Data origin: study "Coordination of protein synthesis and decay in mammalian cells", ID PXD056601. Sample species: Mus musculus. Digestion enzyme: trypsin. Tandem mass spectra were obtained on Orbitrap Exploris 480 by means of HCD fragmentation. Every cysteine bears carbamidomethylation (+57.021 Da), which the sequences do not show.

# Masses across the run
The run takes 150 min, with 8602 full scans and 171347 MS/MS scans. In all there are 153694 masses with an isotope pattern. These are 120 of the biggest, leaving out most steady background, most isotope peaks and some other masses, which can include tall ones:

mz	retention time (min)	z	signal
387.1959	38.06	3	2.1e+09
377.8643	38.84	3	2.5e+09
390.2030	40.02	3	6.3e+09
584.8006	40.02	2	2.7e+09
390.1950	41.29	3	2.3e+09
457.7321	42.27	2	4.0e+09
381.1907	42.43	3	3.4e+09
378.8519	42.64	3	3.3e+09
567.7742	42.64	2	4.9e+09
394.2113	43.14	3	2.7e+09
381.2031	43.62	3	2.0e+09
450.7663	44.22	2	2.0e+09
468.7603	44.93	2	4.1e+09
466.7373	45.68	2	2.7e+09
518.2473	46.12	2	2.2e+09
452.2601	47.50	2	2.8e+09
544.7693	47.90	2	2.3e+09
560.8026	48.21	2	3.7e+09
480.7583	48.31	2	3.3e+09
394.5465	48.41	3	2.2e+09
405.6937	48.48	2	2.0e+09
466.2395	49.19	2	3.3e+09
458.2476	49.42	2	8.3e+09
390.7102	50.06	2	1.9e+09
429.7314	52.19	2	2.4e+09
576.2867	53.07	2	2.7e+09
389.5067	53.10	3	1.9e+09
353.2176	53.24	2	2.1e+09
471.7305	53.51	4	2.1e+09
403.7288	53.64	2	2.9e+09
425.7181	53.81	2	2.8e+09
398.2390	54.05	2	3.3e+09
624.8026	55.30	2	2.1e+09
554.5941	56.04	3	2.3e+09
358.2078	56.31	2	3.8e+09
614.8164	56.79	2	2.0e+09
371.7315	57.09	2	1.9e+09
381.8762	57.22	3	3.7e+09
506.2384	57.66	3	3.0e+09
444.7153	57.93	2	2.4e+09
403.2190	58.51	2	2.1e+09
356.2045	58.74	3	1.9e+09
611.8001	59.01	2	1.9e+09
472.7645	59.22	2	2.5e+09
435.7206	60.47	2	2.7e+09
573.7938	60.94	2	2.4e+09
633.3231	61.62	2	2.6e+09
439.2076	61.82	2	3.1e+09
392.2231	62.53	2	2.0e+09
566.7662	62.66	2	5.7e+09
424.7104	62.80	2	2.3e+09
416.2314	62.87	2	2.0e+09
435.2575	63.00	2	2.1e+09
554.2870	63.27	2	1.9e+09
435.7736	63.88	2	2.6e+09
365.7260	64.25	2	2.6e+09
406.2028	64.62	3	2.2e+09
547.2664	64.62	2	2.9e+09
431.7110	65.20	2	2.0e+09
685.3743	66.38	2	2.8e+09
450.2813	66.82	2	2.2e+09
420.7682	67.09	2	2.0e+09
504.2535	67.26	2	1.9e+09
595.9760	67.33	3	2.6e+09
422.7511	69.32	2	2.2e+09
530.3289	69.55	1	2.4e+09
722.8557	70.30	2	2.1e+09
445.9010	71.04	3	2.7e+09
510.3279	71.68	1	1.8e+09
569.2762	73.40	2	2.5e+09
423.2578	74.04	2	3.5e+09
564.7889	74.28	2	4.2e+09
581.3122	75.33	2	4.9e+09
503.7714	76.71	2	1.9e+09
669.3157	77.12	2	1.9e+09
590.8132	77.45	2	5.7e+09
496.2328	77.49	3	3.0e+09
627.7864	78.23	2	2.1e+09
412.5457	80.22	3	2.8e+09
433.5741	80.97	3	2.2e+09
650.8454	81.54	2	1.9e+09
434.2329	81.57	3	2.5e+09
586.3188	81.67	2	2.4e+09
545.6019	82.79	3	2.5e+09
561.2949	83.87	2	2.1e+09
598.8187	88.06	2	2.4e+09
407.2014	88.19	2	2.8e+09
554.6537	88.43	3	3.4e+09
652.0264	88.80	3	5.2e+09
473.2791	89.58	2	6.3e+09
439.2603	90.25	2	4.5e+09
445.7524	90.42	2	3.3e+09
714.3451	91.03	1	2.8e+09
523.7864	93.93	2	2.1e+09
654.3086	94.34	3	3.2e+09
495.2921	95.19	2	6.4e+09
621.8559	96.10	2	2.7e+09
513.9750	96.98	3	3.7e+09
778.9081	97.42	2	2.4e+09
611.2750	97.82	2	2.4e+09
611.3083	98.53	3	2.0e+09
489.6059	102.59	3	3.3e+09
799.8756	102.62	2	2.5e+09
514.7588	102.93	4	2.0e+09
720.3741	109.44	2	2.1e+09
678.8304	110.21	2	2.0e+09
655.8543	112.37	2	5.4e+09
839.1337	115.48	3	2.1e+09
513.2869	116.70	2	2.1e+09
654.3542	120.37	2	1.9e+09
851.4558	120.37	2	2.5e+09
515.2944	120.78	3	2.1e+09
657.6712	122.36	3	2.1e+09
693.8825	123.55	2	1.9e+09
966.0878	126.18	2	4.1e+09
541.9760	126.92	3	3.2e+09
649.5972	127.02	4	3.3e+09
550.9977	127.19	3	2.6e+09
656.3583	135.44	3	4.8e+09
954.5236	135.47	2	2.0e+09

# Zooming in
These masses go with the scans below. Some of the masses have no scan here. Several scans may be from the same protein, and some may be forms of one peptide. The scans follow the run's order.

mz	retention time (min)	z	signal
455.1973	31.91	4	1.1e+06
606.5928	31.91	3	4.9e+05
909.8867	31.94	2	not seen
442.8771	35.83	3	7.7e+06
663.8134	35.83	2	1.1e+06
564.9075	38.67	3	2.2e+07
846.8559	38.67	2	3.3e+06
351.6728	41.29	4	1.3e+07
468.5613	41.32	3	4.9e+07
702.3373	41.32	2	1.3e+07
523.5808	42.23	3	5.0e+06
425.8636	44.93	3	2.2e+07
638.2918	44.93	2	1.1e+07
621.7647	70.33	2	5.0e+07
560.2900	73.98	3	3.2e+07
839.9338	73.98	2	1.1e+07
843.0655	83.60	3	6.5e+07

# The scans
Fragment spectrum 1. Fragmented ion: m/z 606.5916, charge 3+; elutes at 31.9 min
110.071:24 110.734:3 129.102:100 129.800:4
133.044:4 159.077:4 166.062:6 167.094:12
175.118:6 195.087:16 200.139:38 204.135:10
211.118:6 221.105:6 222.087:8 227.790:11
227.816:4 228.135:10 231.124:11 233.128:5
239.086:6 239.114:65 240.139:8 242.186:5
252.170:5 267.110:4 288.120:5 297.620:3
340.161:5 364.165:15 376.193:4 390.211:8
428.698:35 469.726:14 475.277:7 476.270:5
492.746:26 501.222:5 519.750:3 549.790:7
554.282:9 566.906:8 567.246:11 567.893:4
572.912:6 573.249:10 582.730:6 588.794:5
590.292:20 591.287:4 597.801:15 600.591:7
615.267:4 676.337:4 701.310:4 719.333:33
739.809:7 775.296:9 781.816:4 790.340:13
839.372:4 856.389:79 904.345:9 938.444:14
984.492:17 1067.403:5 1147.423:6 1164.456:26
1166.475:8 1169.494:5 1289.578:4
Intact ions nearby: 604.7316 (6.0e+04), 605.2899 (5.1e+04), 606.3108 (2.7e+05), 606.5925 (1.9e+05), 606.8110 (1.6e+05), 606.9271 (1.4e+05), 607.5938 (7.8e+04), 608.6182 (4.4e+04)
Identified fragments:
- 204.135: y2 +GK
- 364.165: y3 +C
- 501.222: y4 +H
- 615.267: y5 +N
- 775.296: y6 +C
- 904.345: y7 +E
- 1067.403: y8 +Y
- 1164.456: y9 +P
- 582.730: y9++
- 739.809: y12++ +GEK
- 790.340: y13++ +T
- 572.912: y14+++ +H
- 239.114: b2 +TH
- 340.161: b3 +T
- 376.193: b7++
- 129.102: y1-H2O
- 1147.423: y9-NH3
- 781.816: y13-NH3++
- 221.105: b2-H2O
- 211.118: a2
- 600.591: p-H2O+++
- 288.120: internal TGE
- 110.071: Imm-H
- 133.044: Imm-C(cam)
- 573.249: y14+++ iso1
Sequence: THTGEKPYECNHCGK 0.99
Source protein: Predicted gene 45871 (Gm45871, A0A1B0GRI9)
Probably co-isolated: NLKHEAESQR [z=2] - y1 175.118, b2 228.135, y3 390.211, y5 590.292, y6 719.333, y7 856.389, y8 984.492

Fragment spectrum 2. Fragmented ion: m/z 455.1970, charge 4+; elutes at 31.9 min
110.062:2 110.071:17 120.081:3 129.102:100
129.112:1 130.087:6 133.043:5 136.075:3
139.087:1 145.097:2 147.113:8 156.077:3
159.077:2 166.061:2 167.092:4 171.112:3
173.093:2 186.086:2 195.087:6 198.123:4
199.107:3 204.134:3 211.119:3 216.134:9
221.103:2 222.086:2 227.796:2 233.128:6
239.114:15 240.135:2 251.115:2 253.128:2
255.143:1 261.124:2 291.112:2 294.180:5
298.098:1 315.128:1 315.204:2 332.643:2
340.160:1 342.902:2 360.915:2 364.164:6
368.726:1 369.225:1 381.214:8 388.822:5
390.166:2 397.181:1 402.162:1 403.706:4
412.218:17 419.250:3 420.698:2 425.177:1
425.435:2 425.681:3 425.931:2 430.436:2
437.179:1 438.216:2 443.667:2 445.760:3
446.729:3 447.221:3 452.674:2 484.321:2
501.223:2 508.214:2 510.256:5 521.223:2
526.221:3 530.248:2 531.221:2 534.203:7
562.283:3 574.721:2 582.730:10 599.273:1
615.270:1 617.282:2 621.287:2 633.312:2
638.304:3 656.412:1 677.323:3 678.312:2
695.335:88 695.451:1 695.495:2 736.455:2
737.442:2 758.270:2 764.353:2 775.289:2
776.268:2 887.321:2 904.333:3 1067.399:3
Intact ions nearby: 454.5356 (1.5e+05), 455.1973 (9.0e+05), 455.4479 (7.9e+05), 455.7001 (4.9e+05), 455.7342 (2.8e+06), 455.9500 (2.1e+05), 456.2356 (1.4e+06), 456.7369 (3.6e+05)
Same neutral mass as scan 1, in a different charge state and at about the same time. The peaks in common include scan 1's y2, y3, y4, y5, y6, y7, y8 and y9++.
Identified fragments:
- 147.113: y1 +K
- 204.134: y2 +G
- 364.164: y3 +C
- 501.223: y4 +H
- 251.115: y4++
- 615.270: y5 +N
- 775.289: y6 +C
- 904.333: y7 +E
- 452.674: y7++
- 1067.399: y8 +Y
- 534.203: y8++
- 582.730: y9++ +P
- 388.822: y9+++
- 239.114: b2 +TH
- 340.160: b3 +T
- 397.181: b4 +G
- 526.221: b5 +E
- 129.102: y1-H2O
- 130.087: y1-NH3
- 758.270: y6-NH3
- 887.321: y7-NH3
- 443.667: y7-H2O++
- 221.103: b2-H2O
- 508.214: b5-H2O
- 211.119: a2
- 390.166: internal PYE
- 412.218: internal GEKP
- 425.177: internal HTGE
- 110.071: Imm-H
- 133.043: Imm-C(cam)
- 136.075: Imm-Y
Sequence: THTGEKPYECNHCGK 0.99
Source protein: Predicted gene 45871 (Gm45871, A0A1B0GRI9)
Probably co-isolated: SKGQESFK [z=2] - b2 216.134, y2 294.180, y3 381.214, y4 510.256, y6 695.335, b7 764.353

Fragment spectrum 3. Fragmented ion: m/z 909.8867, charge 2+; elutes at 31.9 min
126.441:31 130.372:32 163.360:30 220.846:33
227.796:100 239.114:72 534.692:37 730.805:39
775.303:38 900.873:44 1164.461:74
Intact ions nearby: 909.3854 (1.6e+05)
Identified fragments:
- 775.303: y6
- 1164.461: y9 +PYE
- 239.114: b2 +TH
- 730.805: y12-H2O++
- 900.873: p-NH3++
Sequence: THTGEKPYECNHCGK at M+1 0.60
Source protein: Predicted gene 45871 (Gm45871, A0A1B0GRI9), if the peptide is right

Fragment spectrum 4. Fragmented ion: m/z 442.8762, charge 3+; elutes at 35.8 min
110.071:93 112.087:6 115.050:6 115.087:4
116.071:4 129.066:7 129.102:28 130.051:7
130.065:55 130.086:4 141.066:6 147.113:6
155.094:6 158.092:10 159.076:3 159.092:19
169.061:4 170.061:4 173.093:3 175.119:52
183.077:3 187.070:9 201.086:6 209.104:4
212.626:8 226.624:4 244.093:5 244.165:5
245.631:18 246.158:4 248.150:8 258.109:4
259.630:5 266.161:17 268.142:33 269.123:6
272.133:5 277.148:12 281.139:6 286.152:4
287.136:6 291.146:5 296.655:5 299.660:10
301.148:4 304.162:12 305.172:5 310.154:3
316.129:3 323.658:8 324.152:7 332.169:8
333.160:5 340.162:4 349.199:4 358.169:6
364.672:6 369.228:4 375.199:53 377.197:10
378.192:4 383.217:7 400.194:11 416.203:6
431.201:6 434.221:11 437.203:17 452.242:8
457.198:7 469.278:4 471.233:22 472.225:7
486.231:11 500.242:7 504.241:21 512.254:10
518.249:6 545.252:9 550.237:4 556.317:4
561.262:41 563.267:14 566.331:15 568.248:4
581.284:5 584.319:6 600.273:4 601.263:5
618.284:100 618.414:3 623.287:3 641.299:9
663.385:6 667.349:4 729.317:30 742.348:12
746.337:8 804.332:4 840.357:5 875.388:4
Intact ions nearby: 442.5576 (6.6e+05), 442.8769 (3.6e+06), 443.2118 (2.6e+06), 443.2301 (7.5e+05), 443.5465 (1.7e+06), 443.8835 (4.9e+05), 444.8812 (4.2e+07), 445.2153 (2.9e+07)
Identified fragments:
- 175.119: y1 +R
- 304.162: y2 +E
- 375.199: y3 +A
- 504.241: y4 +E
- 561.262: y5 +G
- 281.139: y5++
- 618.284: y6 +G
- 746.337: y7 +Q
- 875.388: y8 +E
- 266.161: b2 +HK
- 452.242: b3 +W
- 226.624: b3++
- 581.284: b4 +E
- 291.146: b4++
- 158.092: y1-NH3
- 286.152: y2-H2O
- 287.136: y2-NH3
- 358.169: y3-NH3
- 486.231: y4-H2O
- 272.133: y5-H2O++
- 600.273: y6-H2O
- 601.263: y6-NH3
- 729.317: y7-NH3
- 364.672: y7-H2O++
- 248.150: b2-H2O
- 563.267: b4-H2O
- 568.248: b10-NH3++
- 437.203: p-NH3+++
- 115.050: internal GG
- 159.076: internal GE-CO
- 169.061: internal GE-H2O
- 173.093: internal EA-CO
- 183.077: internal EA-H2O
- 187.070: internal GE
- 201.086: internal EA
- 244.093: internal GGE
- 258.109: internal EQ
- 316.129: internal WE
- 110.071: Imm-H
- 112.087: Imm-R-NH3
- 159.092: Imm-W
Sequence: HKWEQGGEAER 0.99
Source protein: a variant or close relative of MHC class I antigen (H2, A0A286R3P2)
Probably co-isolated: RDQALTEEHAR [z=3] - y2 246.158, y3 383.217, b3 400.194, b4 471.233, y4 512.254, b5 584.319, y5 641.299, y6 742.348

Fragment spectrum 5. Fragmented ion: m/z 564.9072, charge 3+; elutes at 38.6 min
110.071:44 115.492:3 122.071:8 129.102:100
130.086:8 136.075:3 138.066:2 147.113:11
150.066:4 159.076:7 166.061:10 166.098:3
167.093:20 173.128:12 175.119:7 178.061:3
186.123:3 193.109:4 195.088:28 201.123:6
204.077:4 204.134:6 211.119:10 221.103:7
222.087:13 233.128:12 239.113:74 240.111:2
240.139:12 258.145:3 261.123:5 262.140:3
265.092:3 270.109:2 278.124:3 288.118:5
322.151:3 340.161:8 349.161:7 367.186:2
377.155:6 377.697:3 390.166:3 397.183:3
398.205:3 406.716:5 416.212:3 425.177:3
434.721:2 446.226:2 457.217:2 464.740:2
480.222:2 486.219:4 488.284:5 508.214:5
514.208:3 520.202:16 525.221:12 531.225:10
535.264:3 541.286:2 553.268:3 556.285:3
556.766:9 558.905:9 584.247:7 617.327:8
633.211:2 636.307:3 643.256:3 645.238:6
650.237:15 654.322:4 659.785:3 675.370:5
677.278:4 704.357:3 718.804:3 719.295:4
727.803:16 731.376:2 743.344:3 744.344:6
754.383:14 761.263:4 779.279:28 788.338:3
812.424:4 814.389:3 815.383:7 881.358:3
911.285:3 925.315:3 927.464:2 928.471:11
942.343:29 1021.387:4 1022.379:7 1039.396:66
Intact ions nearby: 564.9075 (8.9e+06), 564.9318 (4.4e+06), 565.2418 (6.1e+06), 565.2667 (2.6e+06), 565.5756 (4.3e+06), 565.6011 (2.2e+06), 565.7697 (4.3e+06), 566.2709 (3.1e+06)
Identified fragments:
- 147.113: y1 +K
- 204.134: y2 +G
- 779.279: y7
- 942.343: y8 +Y
- 1039.396: y9 +P
- 520.202: y9++
- 584.247: y10++ +K
- 677.278: y12++ +GE
- 727.803: y13++ +T
- 531.225: y14+++ +H
- 239.113: b2 +TH
- 340.161: b3 +T
- 397.183: b4 +G
- 654.322: b6 +EK
- 129.102: y1-H2O
- 130.086: y1-NH3
- 186.123: y2-H2O
- 761.263: y7-H2O
- 925.315: y8-NH3
- 1021.387: y9-H2O
- 1022.379: y9-NH3
- 718.804: y13-H2O++
- 719.295: y13-NH3++
- 221.103: b2-H2O
- 322.151: b3-H2O
- 508.214: b5-H2O
- 636.307: b6-H2O
- 367.186: b7-H2O++
- 211.119: a2
- 558.905: p-H2O+++
- 159.076: internal TG
- 233.128: internal PY-CO
- 258.145: internal EK
- 261.123: internal PY
- 270.109: internal TGE-H2O
- 288.118: internal TGE
- 416.212: internal TGEK
- 425.177: internal HTGE
- 110.071: Imm-H
- 136.075: Imm-Y
Sequence: THTGEKPYGCSE[Dehydrated]CGK 0.45 / THTGEKPYGCS[Dehydrated]ECGK 0.40
Same sequence; the site is what is uncertain.
Source protein: a variant or close relative of Predicted gene 45871 (Gm45871, A0A1B0GRI9)

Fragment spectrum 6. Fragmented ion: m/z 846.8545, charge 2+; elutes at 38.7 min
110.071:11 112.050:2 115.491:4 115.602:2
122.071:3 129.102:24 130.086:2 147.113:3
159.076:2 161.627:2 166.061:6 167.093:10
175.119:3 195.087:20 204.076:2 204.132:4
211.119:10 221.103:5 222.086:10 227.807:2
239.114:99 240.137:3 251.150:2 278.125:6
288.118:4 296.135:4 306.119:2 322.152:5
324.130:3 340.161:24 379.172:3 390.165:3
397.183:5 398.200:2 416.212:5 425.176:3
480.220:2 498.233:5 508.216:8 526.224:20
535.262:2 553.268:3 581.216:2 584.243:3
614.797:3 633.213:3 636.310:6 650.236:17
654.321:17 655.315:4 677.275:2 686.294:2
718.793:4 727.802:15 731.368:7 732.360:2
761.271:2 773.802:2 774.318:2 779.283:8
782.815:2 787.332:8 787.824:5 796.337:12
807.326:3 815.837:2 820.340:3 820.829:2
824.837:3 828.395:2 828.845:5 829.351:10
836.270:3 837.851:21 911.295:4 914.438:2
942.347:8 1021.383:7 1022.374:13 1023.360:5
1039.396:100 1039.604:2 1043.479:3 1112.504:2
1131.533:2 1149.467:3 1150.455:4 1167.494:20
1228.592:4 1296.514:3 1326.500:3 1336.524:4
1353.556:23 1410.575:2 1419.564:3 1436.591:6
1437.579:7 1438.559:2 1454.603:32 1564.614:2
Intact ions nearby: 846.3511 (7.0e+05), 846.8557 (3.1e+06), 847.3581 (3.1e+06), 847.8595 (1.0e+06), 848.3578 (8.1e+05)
Identified fragments:
- 147.113: y1 +K
- 204.132: y2 +G
- 779.283: y7
- 942.347: y8 +Y
- 1039.396: y9 +P
- 1167.494: y10 +K
- 584.243: y10++
- 1296.514: y11 +E
- 1353.556: y12 +G
- 677.275: y12++
- 1454.603: y13 +T
- 727.802: y13++
- 796.337: y14++ +H
- 239.114: b2 +TH
- 340.161: b3 +T
- 397.183: b4 +G
- 526.224: b5 +E
- 654.321: b6 +K
- 914.438: b8 +PY
- 773.802: b14++
- 129.102: y1-H2O
- 130.086: y1-NH3
- 761.271: y7-H2O
- 1021.383: y9-H2O
- 1022.374: y9-NH3
- 1149.467: y10-H2O
- 1150.455: y10-NH3
- 1336.524: y12-NH3
- 1436.591: y13-H2O
- 1437.579: y13-NH3
- 718.793: y13-H2O++
- 787.332: y14-H2O++
- 787.824: y14-NH3++
- 221.103: b2-H2O
- 322.152: b3-H2O
- 379.172: b4-H2O
- 508.216: b5-H2O
- 636.310: b6-H2O
- 211.119: a2
- 498.233: a5
- 837.851: p-H2O++
- 159.076: internal TG
- 278.125: internal HTG-H2O
- 288.118: internal TGE
- 296.135: internal HTG
- 416.212: internal TGEK
- 425.176: internal HTGE
- 110.071: Imm-H
Sequence: THTGEKPYGCSE[Dehydrated]CGK 0.45 / THTGEKPYGCS[Dehydrated]ECGK 0.40
Same sequence; the site is what is uncertain.
Source protein: a variant or close relative of Predicted gene 45871 (Gm45871, A0A1B0GRI9)

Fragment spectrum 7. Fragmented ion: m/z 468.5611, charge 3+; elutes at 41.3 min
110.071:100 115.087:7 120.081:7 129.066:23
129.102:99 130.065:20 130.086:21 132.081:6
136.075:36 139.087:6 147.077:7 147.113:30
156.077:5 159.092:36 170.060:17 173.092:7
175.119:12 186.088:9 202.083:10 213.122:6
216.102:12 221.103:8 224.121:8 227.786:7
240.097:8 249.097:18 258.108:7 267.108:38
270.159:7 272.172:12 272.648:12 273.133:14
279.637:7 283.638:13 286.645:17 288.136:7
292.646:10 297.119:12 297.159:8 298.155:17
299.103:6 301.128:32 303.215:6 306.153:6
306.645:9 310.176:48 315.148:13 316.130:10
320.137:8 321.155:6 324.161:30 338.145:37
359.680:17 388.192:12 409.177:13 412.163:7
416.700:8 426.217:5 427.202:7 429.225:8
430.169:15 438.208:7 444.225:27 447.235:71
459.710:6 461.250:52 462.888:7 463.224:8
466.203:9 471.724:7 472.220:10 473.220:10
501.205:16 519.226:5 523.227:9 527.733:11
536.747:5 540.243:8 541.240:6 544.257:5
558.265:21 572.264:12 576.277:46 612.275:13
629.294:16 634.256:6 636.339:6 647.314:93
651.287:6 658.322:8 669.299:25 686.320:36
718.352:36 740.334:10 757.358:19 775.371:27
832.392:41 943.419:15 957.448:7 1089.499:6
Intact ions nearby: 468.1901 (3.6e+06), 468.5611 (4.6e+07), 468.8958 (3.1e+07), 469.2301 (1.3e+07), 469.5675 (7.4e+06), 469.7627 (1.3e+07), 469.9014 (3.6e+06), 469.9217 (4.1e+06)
Identified fragments:
- 147.113: y1 +K
- 310.176: y2 +Y
- 447.235: y3 +H
- 224.121: y3++
- 576.277: y4 +E
- 647.314: y5 +A
- 324.161: y5++
- 718.352: y6 +A
- 359.680: y6++
- 775.371: y7 +G
- 388.192: y7++
- 832.392: y8 +G
- 416.700: y8++
- 1089.499: y10 +EQ
- 444.225: b3 +KWE
- 286.645: b4++ +Q
- 686.320: b6 +GG
- 757.358: b7 +A
- 957.448: b9 +AE
- 129.102: y1-H2O
- 130.086: y1-NH3
- 147.077: y2-NH3++
- 429.225: y3-H2O
- 558.265: y4-H2O
- 279.637: y4-H2O++
- 943.419: y9-NH3
- 471.724: y9-H2O++
- 472.220: y9-NH3++
- 298.155: b2-NH3
- 426.217: b3-H2O
- 427.202: b3-NH3
- 612.275: b5-NH3
- 306.153: b5-H2O++
- 306.645: b5-NH3++
- 669.299: b6-NH3
- 740.334: b7-NH3
- 462.888: p-NH3+++
- 129.066: internal GA
- 186.088: internal QG
- 240.097: internal EQ-H2O
- 249.097: internal EH-H2O
- 258.108: internal EQ
- 267.108: internal EH
- 273.133: internal HY-CO
- 288.136: internal WE-CO
- 301.128: internal HY
- 316.130: internal WE
- 320.137: internal AEH-H2O
- 338.145: internal AEH
- 412.163: internal EHY-H2O
- 430.169: internal EHY
- 110.071: Imm-H
- 136.075: Imm-Y
- 159.092: Imm-W
- 463.224: p-NH3+++ iso1
Sequence: KWEQGGAAEHYK 0.99
Source protein: MHC class I antigen (H2, A0A286R3P2)

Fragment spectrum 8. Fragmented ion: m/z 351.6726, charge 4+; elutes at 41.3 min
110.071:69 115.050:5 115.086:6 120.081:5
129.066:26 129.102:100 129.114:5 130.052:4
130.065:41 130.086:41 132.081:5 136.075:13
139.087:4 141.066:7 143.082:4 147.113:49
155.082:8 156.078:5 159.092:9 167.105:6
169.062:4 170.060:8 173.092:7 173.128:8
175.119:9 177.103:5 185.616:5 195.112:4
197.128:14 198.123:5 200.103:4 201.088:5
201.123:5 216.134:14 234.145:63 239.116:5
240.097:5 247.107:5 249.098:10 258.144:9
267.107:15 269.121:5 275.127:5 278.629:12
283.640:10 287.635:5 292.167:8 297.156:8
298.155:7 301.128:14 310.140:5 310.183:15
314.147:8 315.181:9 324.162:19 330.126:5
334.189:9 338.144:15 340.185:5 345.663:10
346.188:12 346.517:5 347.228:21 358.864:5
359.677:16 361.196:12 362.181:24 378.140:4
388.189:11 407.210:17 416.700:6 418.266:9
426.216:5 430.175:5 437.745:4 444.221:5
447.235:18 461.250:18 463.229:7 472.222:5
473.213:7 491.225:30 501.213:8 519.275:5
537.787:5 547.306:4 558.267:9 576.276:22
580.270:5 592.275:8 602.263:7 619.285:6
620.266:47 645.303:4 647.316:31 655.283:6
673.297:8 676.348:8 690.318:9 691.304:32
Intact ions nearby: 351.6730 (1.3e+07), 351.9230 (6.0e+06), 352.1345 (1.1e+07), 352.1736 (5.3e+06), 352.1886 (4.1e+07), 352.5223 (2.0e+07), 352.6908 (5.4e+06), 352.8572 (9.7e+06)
Same neutral mass as scan 7, at another charge and at about the same time. Shared peaks include scan 7's y1, y3, y4, y5, y5++, y6++, y7++ and y8++.
Identified fragments:
- 147.113: y1 +K
- 447.235: y3 +HY
- 576.276: y4 +E
- 647.316: y5 +A
- 324.162: y5++
- 359.677: y6++ +A
- 388.189: y7++ +G
- 416.700: y8++ +G
- 315.181: b2 +KW
- 444.221: b3 +E
- 129.102: y1-H2O
- 130.086: y1-NH3
- 292.167: y2-H2O
- 558.267: y4-H2O
- 472.222: y9-NH3++
- 298.155: b2-NH3
- 426.216: b3-H2O
- 200.103: internal GAA
- 314.147: internal QGGA
- 338.144: internal AEH
- 110.071: Imm-H
- 136.075: Imm-Y
- 159.092: Imm-W
Sequence: KWEQGGAAEHYK 0.99
Source protein: MHC class I antigen (H2, A0A286R3P2)

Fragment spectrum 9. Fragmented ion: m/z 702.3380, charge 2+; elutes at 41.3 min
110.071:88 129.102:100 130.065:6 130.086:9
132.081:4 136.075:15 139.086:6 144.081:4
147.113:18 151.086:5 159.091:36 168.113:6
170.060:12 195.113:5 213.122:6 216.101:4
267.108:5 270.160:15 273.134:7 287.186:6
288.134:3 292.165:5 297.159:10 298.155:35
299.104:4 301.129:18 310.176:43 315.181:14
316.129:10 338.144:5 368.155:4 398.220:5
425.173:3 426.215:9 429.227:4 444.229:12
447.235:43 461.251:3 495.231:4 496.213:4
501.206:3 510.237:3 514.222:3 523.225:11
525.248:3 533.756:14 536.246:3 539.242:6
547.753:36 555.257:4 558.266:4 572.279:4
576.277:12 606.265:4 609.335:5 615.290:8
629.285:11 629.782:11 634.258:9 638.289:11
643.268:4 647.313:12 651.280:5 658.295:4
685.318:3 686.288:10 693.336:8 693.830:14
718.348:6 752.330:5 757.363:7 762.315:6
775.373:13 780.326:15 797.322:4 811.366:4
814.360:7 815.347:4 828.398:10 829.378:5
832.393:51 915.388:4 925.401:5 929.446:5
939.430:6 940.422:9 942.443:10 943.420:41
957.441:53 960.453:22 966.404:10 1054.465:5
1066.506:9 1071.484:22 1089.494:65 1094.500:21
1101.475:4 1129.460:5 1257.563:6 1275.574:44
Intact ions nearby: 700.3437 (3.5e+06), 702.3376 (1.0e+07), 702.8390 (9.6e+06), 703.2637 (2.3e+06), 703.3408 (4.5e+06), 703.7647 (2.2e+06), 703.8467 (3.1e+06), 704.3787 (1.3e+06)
The same neutral mass as scan 7, at another charge and at about the same time. The peaks in common include scan 7's y2, y3, y4, y5, y6, y7, y8 and y10.
Identified fragments:
- 147.113: y1 +K
- 310.176: y2 +Y
- 447.235: y3 +H
- 576.277: y4 +E
- 647.313: y5 +A
- 718.348: y6 +A
- 775.373: y7 +G
- 832.393: y8 +G
- 960.453: y9 +Q
- 1089.494: y10 +E
- 1275.574: y11 +W
- 638.289: y11++
- 315.181: b2 +KW
- 572.279: b4 +EQ
- 757.363: b7 +GGA
- 828.398: b8 +A
- 957.441: b9 +E
- 1094.500: b10 +H
- 547.753: b10++
- 1257.563: b11 +Y
- 629.285: b11++
- 129.102: y1-H2O
- 130.086: y1-NH3
- 292.165: y2-H2O
- 429.227: y3-H2O
- 558.266: y4-H2O
- 942.443: y9-H2O
- 943.420: y9-NH3
- 1071.484: y10-H2O
- 536.246: y10-H2O++
- 629.782: y11-NH3++
- 298.155: b2-NH3
- 426.215: b3-H2O
- 555.257: b4-NH3
- 811.366: b8-NH3
- 939.430: b9-H2O
- 940.422: b9-NH3
- 539.242: b10-NH3++
- 287.186: a2
- 929.446: a9
- 1066.506: a10
- 693.336: p-H2O++
- 693.830: p-NH3++
- 267.108: internal EH
- 273.134: internal HY-CO
- 288.134: internal WE-CO
- 301.129: internal HY
- 316.129: internal WE
- 338.144: internal AEH
- 501.206: internal WEQG
- 110.071: Imm-H
- 136.075: Imm-Y
- 159.091: Imm-W
Sequence: KWEQGGAAEHYK 0.99
Source protein: MHC class I antigen (H2, A0A286R3P2)

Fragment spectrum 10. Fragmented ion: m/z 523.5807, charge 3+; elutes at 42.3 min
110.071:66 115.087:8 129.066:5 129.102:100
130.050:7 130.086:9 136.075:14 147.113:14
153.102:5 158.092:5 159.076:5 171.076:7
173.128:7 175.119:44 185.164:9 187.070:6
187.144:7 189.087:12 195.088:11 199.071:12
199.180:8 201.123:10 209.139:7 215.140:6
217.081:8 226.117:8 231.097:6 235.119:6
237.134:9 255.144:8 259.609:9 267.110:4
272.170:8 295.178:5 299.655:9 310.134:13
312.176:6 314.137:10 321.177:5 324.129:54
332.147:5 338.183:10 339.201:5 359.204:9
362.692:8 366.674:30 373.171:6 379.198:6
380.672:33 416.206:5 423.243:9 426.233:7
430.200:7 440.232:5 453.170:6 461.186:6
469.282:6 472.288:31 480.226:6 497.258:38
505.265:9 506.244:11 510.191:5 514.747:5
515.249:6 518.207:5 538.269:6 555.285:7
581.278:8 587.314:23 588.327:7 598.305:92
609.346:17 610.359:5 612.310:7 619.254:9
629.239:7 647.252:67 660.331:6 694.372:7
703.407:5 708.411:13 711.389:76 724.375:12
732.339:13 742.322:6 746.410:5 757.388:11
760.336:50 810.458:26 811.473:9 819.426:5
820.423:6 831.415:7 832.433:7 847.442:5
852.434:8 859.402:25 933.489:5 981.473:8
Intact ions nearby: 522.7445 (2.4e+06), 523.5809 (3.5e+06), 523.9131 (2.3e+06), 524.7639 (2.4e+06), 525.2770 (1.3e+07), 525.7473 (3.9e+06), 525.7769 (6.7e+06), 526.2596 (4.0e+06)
Identified fragments:
- 175.119: y1 +R
- 272.170: y2 +P
- 359.204: y3 +S
- 472.288: y4 +L
- 587.314: y5 +D
- 724.375: y6 +H
- 362.692: y6++
- 852.434: y7 +Q
- 981.473: y8 +E
- 555.285: y9++ +K
- 612.310: y10++ +N
- 130.050: b1 +[Acetyl]-S
- 217.081: b2 +S
- 158.092: y1-NH3
- 255.144: y2-NH3
- 199.071: b2-H2O
- 189.087: a2
- 510.191: internal EQHD
- 110.071: Imm-H
Sequence: [Acetyl]-SSENKEQHDLSPR 0.99
Source protein: Sulfate transporter (Slc26a2, Q62273)

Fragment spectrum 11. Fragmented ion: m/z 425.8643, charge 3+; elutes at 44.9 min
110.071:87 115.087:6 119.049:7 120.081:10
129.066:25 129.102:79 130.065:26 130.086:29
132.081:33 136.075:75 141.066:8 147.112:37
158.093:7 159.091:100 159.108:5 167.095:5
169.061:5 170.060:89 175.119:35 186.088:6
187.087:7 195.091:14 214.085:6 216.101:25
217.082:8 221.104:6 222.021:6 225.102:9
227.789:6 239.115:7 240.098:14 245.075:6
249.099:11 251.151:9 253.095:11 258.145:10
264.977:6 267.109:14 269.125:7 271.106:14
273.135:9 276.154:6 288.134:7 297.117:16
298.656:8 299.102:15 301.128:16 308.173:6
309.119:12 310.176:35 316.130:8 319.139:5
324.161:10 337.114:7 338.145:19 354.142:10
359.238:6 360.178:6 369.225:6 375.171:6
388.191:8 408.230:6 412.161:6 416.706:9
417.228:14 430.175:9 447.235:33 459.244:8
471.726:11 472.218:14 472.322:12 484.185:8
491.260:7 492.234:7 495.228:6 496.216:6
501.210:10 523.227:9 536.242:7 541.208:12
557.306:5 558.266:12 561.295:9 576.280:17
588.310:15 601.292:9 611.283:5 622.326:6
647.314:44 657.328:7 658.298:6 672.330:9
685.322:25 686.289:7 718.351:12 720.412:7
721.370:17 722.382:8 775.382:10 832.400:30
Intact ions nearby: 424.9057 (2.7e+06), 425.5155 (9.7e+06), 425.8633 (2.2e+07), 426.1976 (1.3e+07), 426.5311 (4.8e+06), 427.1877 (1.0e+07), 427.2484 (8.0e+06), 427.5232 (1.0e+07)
Against scan 8, this peptide measures about 128.09 Da lighter. Recurring here: that scan's y1, y3, y4, y5, y5++, y7++ and y8++. Shifted by that mass: that scan's b3 to 316.130 (b2 here).
Identified fragments:
- 147.112: y1 +K
- 310.176: y2 +Y
- 447.235: y3 +H
- 576.280: y4 +E
- 647.314: y5 +A
- 324.161: y5++
- 718.351: y6 +A
- 775.382: y7 +G
- 388.191: y7++
- 832.400: y8 +G
- 416.706: y8++
- 316.130: b2 +WE
- 501.210: b4 +QG
- 129.102: y1-H2O
- 130.086: y1-NH3
- 558.266: y4-H2O
- 471.726: y9-H2O++
- 472.218: y9-NH3++
- 536.242: y10-H2O++
- 484.185: b4-NH3
- 541.208: b5-NH3
- 288.134: a2
- 129.066: internal GA
- 158.093: internal QG-CO
- 186.088: internal QG
- 239.115: internal EH-CO
- 249.099: internal EH-H2O
- 267.109: internal EH
- 273.135: internal HY-CO
- 301.128: internal HY
- 338.145: internal AEH
- 412.161: internal EHY-H2O
- 430.175: internal EHY
- 110.071: Imm-H
- 136.075: Imm-Y
- 159.091: Imm-W
Sequence: WEQGGAAEHYK 0.99
Source protein: MHC class I antigen (H2, A0A286R3P2)

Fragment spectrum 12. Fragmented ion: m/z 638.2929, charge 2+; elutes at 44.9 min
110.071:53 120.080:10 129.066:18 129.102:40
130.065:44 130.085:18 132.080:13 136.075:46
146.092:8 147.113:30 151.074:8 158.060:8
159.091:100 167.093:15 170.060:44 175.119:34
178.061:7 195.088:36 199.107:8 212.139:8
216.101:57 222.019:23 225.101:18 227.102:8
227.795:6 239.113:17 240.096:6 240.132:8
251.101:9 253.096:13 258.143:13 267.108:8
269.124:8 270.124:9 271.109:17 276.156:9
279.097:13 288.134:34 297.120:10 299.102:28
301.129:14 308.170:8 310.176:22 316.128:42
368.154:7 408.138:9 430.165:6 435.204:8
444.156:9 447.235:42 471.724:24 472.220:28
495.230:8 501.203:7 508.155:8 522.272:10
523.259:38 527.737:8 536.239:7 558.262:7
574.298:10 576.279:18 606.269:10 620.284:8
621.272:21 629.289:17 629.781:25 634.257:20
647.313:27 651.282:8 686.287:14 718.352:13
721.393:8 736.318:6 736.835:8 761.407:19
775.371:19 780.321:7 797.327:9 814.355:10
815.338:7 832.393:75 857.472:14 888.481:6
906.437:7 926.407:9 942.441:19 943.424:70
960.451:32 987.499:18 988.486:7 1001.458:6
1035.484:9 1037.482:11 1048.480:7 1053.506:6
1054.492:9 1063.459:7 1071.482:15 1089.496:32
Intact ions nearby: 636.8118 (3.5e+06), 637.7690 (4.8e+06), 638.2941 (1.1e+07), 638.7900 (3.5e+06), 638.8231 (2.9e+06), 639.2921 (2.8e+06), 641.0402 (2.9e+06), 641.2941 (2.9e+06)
The same neutral mass as scan 11, in a different charge state and at about the same time. The peaks in common include that scan's y1, y2, y3, y4, y5, y6, y7 and y8.
Identified fragments:
- 147.113: y1 +K
- 310.176: y2 +Y
- 447.235: y3 +H
- 576.279: y4 +E
- 647.313: y5 +A
- 718.352: y6 +A
- 775.371: y7 +G
- 832.393: y8 +G
- 960.451: y9 +Q
- 1089.496: y10 +E
- 316.128: b2 +WE
- 501.203: b4 +QG
- 129.102: y1-H2O
- 130.085: y1-NH3
- 558.262: y4-H2O
- 942.441: y9-H2O
- 943.424: y9-NH3
- 471.724: y9-H2O++
- 472.220: y9-NH3++
- 1071.482: y10-H2O
- 288.134: a2
- 629.289: p-H2O++
- 629.781: p-NH3++
- 129.066: internal GA
- 239.113: internal EH-CO
- 267.108: internal EH
- 301.129: internal HY
- 110.071: Imm-H
- 136.075: Imm-Y
- 159.091: Imm-W
Sequence: WEQGGAAEHYK 0.99
Source protein: MHC class I antigen (H2, A0A286R3P2)

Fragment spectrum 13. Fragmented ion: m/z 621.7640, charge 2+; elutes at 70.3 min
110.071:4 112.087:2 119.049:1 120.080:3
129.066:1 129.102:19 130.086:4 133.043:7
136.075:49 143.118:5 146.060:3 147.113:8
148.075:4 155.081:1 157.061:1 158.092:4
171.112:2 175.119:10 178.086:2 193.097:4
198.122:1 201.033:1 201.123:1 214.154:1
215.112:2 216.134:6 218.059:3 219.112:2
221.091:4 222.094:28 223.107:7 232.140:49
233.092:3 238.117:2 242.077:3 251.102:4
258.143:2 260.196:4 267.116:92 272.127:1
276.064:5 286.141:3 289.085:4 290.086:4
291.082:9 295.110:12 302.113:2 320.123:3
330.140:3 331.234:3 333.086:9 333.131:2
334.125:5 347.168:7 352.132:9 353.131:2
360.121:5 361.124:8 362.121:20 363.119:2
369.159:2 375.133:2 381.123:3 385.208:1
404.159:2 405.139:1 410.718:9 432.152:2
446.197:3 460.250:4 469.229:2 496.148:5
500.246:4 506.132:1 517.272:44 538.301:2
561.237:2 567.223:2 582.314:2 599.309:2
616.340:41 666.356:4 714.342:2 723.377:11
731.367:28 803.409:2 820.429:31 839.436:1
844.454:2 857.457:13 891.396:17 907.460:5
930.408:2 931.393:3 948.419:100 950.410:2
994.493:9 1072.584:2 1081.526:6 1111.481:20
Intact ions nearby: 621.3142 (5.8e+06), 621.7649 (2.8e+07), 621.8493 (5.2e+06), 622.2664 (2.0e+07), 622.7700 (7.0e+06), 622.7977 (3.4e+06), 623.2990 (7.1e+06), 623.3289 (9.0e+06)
Identified fragments:
- 175.119: y1 +R
- 232.140: y2 +G
- 347.168: y3 +D
- 460.250: y4 +L
- 517.272: y5 +G
- 616.340: y6 +V
- 731.367: y7 +D
- 891.396: y8 +C
- 446.197: y8++
- 948.419: y9 +G
- 1111.481: y10 +Y
- 295.110: b2 +MY
- 352.132: b3 +G
- 158.092: y1-NH3
- 215.112: y2-NH3
- 330.140: y3-NH3
- 500.246: y5-NH3
- 599.309: y6-NH3
- 714.342: y7-NH3
- 930.408: y9-H2O
- 931.393: y9-NH3
- 267.116: a2
- 143.118: internal GL-CO
- 171.112: internal GL
- 193.097: internal YG-CO
- 218.059: internal GC
- 221.091: internal YG
- 276.064: internal CD
- 286.141: internal GLD
- 333.086: internal GCD
- 375.133: internal CDV
- 381.123: internal YGC
- 385.208: internal DVGL
- 432.152: internal GCDV
- 496.148: internal YGCD
- 112.087: Imm-R-NH3
- 133.043: Imm-C(cam)
- 136.075: Imm-Y
Sequence: MYGCDVGLDGR 0.99
Source protein: MHC class I antigen (H2, A0A286R3P2)

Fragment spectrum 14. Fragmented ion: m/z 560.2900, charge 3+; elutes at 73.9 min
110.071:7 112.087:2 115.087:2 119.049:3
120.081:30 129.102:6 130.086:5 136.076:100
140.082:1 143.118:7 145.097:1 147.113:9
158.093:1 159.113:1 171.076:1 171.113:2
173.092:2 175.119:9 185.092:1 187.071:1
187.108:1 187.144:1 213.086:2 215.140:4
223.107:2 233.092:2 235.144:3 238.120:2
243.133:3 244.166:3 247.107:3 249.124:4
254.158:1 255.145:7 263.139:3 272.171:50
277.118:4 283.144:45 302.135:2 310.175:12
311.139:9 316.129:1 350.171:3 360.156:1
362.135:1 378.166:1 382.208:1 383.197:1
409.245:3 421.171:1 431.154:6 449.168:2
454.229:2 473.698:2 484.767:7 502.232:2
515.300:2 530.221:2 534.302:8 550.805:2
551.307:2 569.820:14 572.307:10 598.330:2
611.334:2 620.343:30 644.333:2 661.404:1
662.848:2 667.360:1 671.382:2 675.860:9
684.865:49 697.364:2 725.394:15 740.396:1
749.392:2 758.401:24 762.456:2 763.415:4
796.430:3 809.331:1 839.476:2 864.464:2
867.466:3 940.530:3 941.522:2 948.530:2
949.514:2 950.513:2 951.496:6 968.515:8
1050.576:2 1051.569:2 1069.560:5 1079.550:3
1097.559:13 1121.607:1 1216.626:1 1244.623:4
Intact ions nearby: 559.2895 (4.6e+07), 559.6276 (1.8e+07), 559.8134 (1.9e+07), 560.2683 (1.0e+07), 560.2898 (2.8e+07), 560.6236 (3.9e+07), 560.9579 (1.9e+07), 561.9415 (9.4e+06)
Identified fragments:
- 175.119: y1 +R
- 272.171: y2 +P
- 725.394: y7
- 484.767: y9++ +SR
- 534.302: y10++ +V
- 569.820: y11++ +A
- 620.343: y12++ +T
- 684.865: y13++ +E
- 758.401: y14++ +F
- 311.139: b2 +YF
- 158.093: y1-NH3
- 255.145: y2-NH3
- 864.464: y8-NH3
- 950.513: y9-H2O
- 951.496: y9-NH3
- 1050.576: y10-NH3
- 1121.607: y11-NH3
- 611.334: y12-H2O++
- 675.860: y13-H2O++
- 749.392: y14-H2O++
- 283.144: a2
- 143.118: internal AV-CO
- 145.097: internal TA-CO
- 159.113: internal VS-CO
- 171.113: internal AV
- 173.092: internal TA
- 187.071: internal GE
- 187.108: internal VS
- 249.124: internal FE-CO
- 277.118: internal FE
- 302.135: internal ETA
- 360.156: internal FET-H2O
- 378.166: internal FET
- 454.229: internal PGLGE
- 112.087: Imm-R-NH3
- 120.081: Imm-F
- 136.076: Imm-Y
Sequence: YFETAVSRPGLGEPR 0.99
Source protein: MHC class I antigen (H2, A0A286R3P2)

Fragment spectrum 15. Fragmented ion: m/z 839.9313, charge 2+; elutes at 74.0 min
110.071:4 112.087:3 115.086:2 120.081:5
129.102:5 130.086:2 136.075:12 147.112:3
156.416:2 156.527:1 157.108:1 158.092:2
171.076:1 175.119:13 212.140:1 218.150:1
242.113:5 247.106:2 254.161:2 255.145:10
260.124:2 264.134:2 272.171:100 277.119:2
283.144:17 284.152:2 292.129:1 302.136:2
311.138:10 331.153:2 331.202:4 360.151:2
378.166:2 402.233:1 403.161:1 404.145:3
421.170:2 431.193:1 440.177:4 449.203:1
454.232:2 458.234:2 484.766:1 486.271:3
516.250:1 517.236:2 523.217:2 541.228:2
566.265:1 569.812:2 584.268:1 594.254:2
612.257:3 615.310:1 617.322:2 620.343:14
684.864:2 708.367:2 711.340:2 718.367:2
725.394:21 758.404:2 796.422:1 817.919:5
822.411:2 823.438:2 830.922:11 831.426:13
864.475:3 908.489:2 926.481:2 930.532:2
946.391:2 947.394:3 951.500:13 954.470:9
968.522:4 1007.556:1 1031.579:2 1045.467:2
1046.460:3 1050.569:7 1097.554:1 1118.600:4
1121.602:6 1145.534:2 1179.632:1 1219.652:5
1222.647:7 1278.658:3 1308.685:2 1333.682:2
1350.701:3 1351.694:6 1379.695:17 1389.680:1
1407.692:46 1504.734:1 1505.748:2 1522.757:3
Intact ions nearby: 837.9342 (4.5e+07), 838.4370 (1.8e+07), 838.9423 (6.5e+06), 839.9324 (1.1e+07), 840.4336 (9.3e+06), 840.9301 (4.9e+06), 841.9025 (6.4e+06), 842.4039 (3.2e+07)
The same neutral mass as scan 14, at another charge and at about the same time. The peaks in common include that scan's y1, y2, y7, y9++, y11++, y12++, y13++ and y14++.
Identified fragments:
- 175.119: y1 +R
- 272.171: y2 +P
- 458.234: y4 +GE
- 725.394: y7 +PGL
- 968.522: y9 +SR
- 484.766: y9++
- 569.812: y11++ +AV
- 620.343: y12++ +T
- 684.864: y13++ +E
- 758.404: y14++ +F
- 311.138: b2 +YF
- 440.177: b3 +E
- 541.228: b4 +T
- 612.257: b5 +A
- 711.340: b6 +V
- 954.470: b8 +SR
- 1278.658: b12
- 1407.692: b13 +E
- 1504.734: b14 +P
- 157.108: y1-H2O
- 158.092: y1-NH3
- 254.161: y2-H2O
- 255.145: y2-NH3
- 708.367: y7-NH3
- 864.475: y8-NH3
- 951.500: y9-NH3
- 1050.569: y10-NH3
- 1121.602: y11-NH3
- 1222.647: y12-NH3
- 1350.701: y13-H2O
- 1351.694: y13-NH3
- 523.217: b4-H2O
- 594.254: b5-H2O
- 1389.680: b13-H2O
- 283.144: a2
- 584.268: a5
- 1379.695: a13
- 830.922: p-H2O++
- 831.426: p-NH3++
- 277.119: internal FE
- 302.136: internal ETA
- 378.166: internal FET
- 449.203: internal FETA
- 454.232: internal PGLGE
- 112.087: Imm-R-NH3
- 120.081: Imm-F
- 136.075: Imm-Y
- 1505.748: b14 iso1
Sequence: YFETAVSRPGLGEPR 0.99
Source protein: MHC class I antigen (H2, A0A286R3P2)
Probably co-isolated: STAAMTSTVLTNTAPSK [z=2] - y1 147.112, b3 260.124, y4 402.233, y6 617.322, y7 718.367, y10 1031.579, y11 1118.600, y12 1219.652

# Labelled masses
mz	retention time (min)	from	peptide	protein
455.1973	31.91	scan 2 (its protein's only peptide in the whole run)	THTGEKPYECNHCGK	Predicted gene 45871 (A0A1B0GRI9) (rests on one peptide)
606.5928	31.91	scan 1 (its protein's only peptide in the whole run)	THTGEKPYECNHCGK	Predicted gene 45871 (A0A1B0GRI9) (rests on one peptide)
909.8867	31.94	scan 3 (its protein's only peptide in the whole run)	THTGEKPYECNHCGK at M+1 (uncertain)	Predicted gene 45871 (A0A1B0GRI9), if the peptide is right (rests on one peptide)
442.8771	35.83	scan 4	HKWEQGGEAER	a variant or close relative of MHC class I antigen (A0A286R3P2)
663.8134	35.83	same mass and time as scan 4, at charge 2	HKWEQGGEAER	a variant or close relative of MHC class I antigen (A0A286R3P2)
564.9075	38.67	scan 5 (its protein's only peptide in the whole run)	THTGEKPYGCSE[Dehydrated]CGK (site uncertain)	a variant or close relative of Predicted gene 45871 (A0A1B0GRI9) (rests on one peptide)
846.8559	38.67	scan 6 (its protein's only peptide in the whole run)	THTGEKPYGCSE[Dehydrated]CGK (site uncertain)	a variant or close relative of Predicted gene 45871 (A0A1B0GRI9) (rests on one peptide)
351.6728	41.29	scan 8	KWEQGGAAEHYK	MHC class I antigen (A0A286R3P2)
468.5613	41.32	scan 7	KWEQGGAAEHYK	MHC class I antigen (A0A286R3P2)
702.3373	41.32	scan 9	KWEQGGAAEHYK	MHC class I antigen (A0A286R3P2)
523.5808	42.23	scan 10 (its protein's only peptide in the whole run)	[Acetyl]-SSENKEQHDLSPR	Slc26a2 (rests on one peptide)
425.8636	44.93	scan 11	WEQGGAAEHYK	MHC class I antigen (A0A286R3P2)
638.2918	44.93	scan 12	WEQGGAAEHYK	MHC class I antigen (A0A286R3P2)
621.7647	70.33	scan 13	MYGCDVGLDGR	MHC class I antigen (A0A286R3P2)
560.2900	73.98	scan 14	YFETAVSRPGLGEPR	MHC class I antigen (A0A286R3P2)
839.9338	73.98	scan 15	YFETAVSRPGLGEPR	MHC class I antigen (A0A286R3P2)
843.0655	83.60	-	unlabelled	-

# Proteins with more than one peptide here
- Scans 1, 2, 5 and 6: 2 peptides of Predicted gene 45871 (Gm45871, A0A1B0GRI9) or of its close relatives. Scan 3 may belong here too.
- Scans 4, 7, 8, 9, 11, 12, 13, 14 and 15: 5 peptides of MHC class I antigen (H2, A0A286R3P2) or of its close relatives.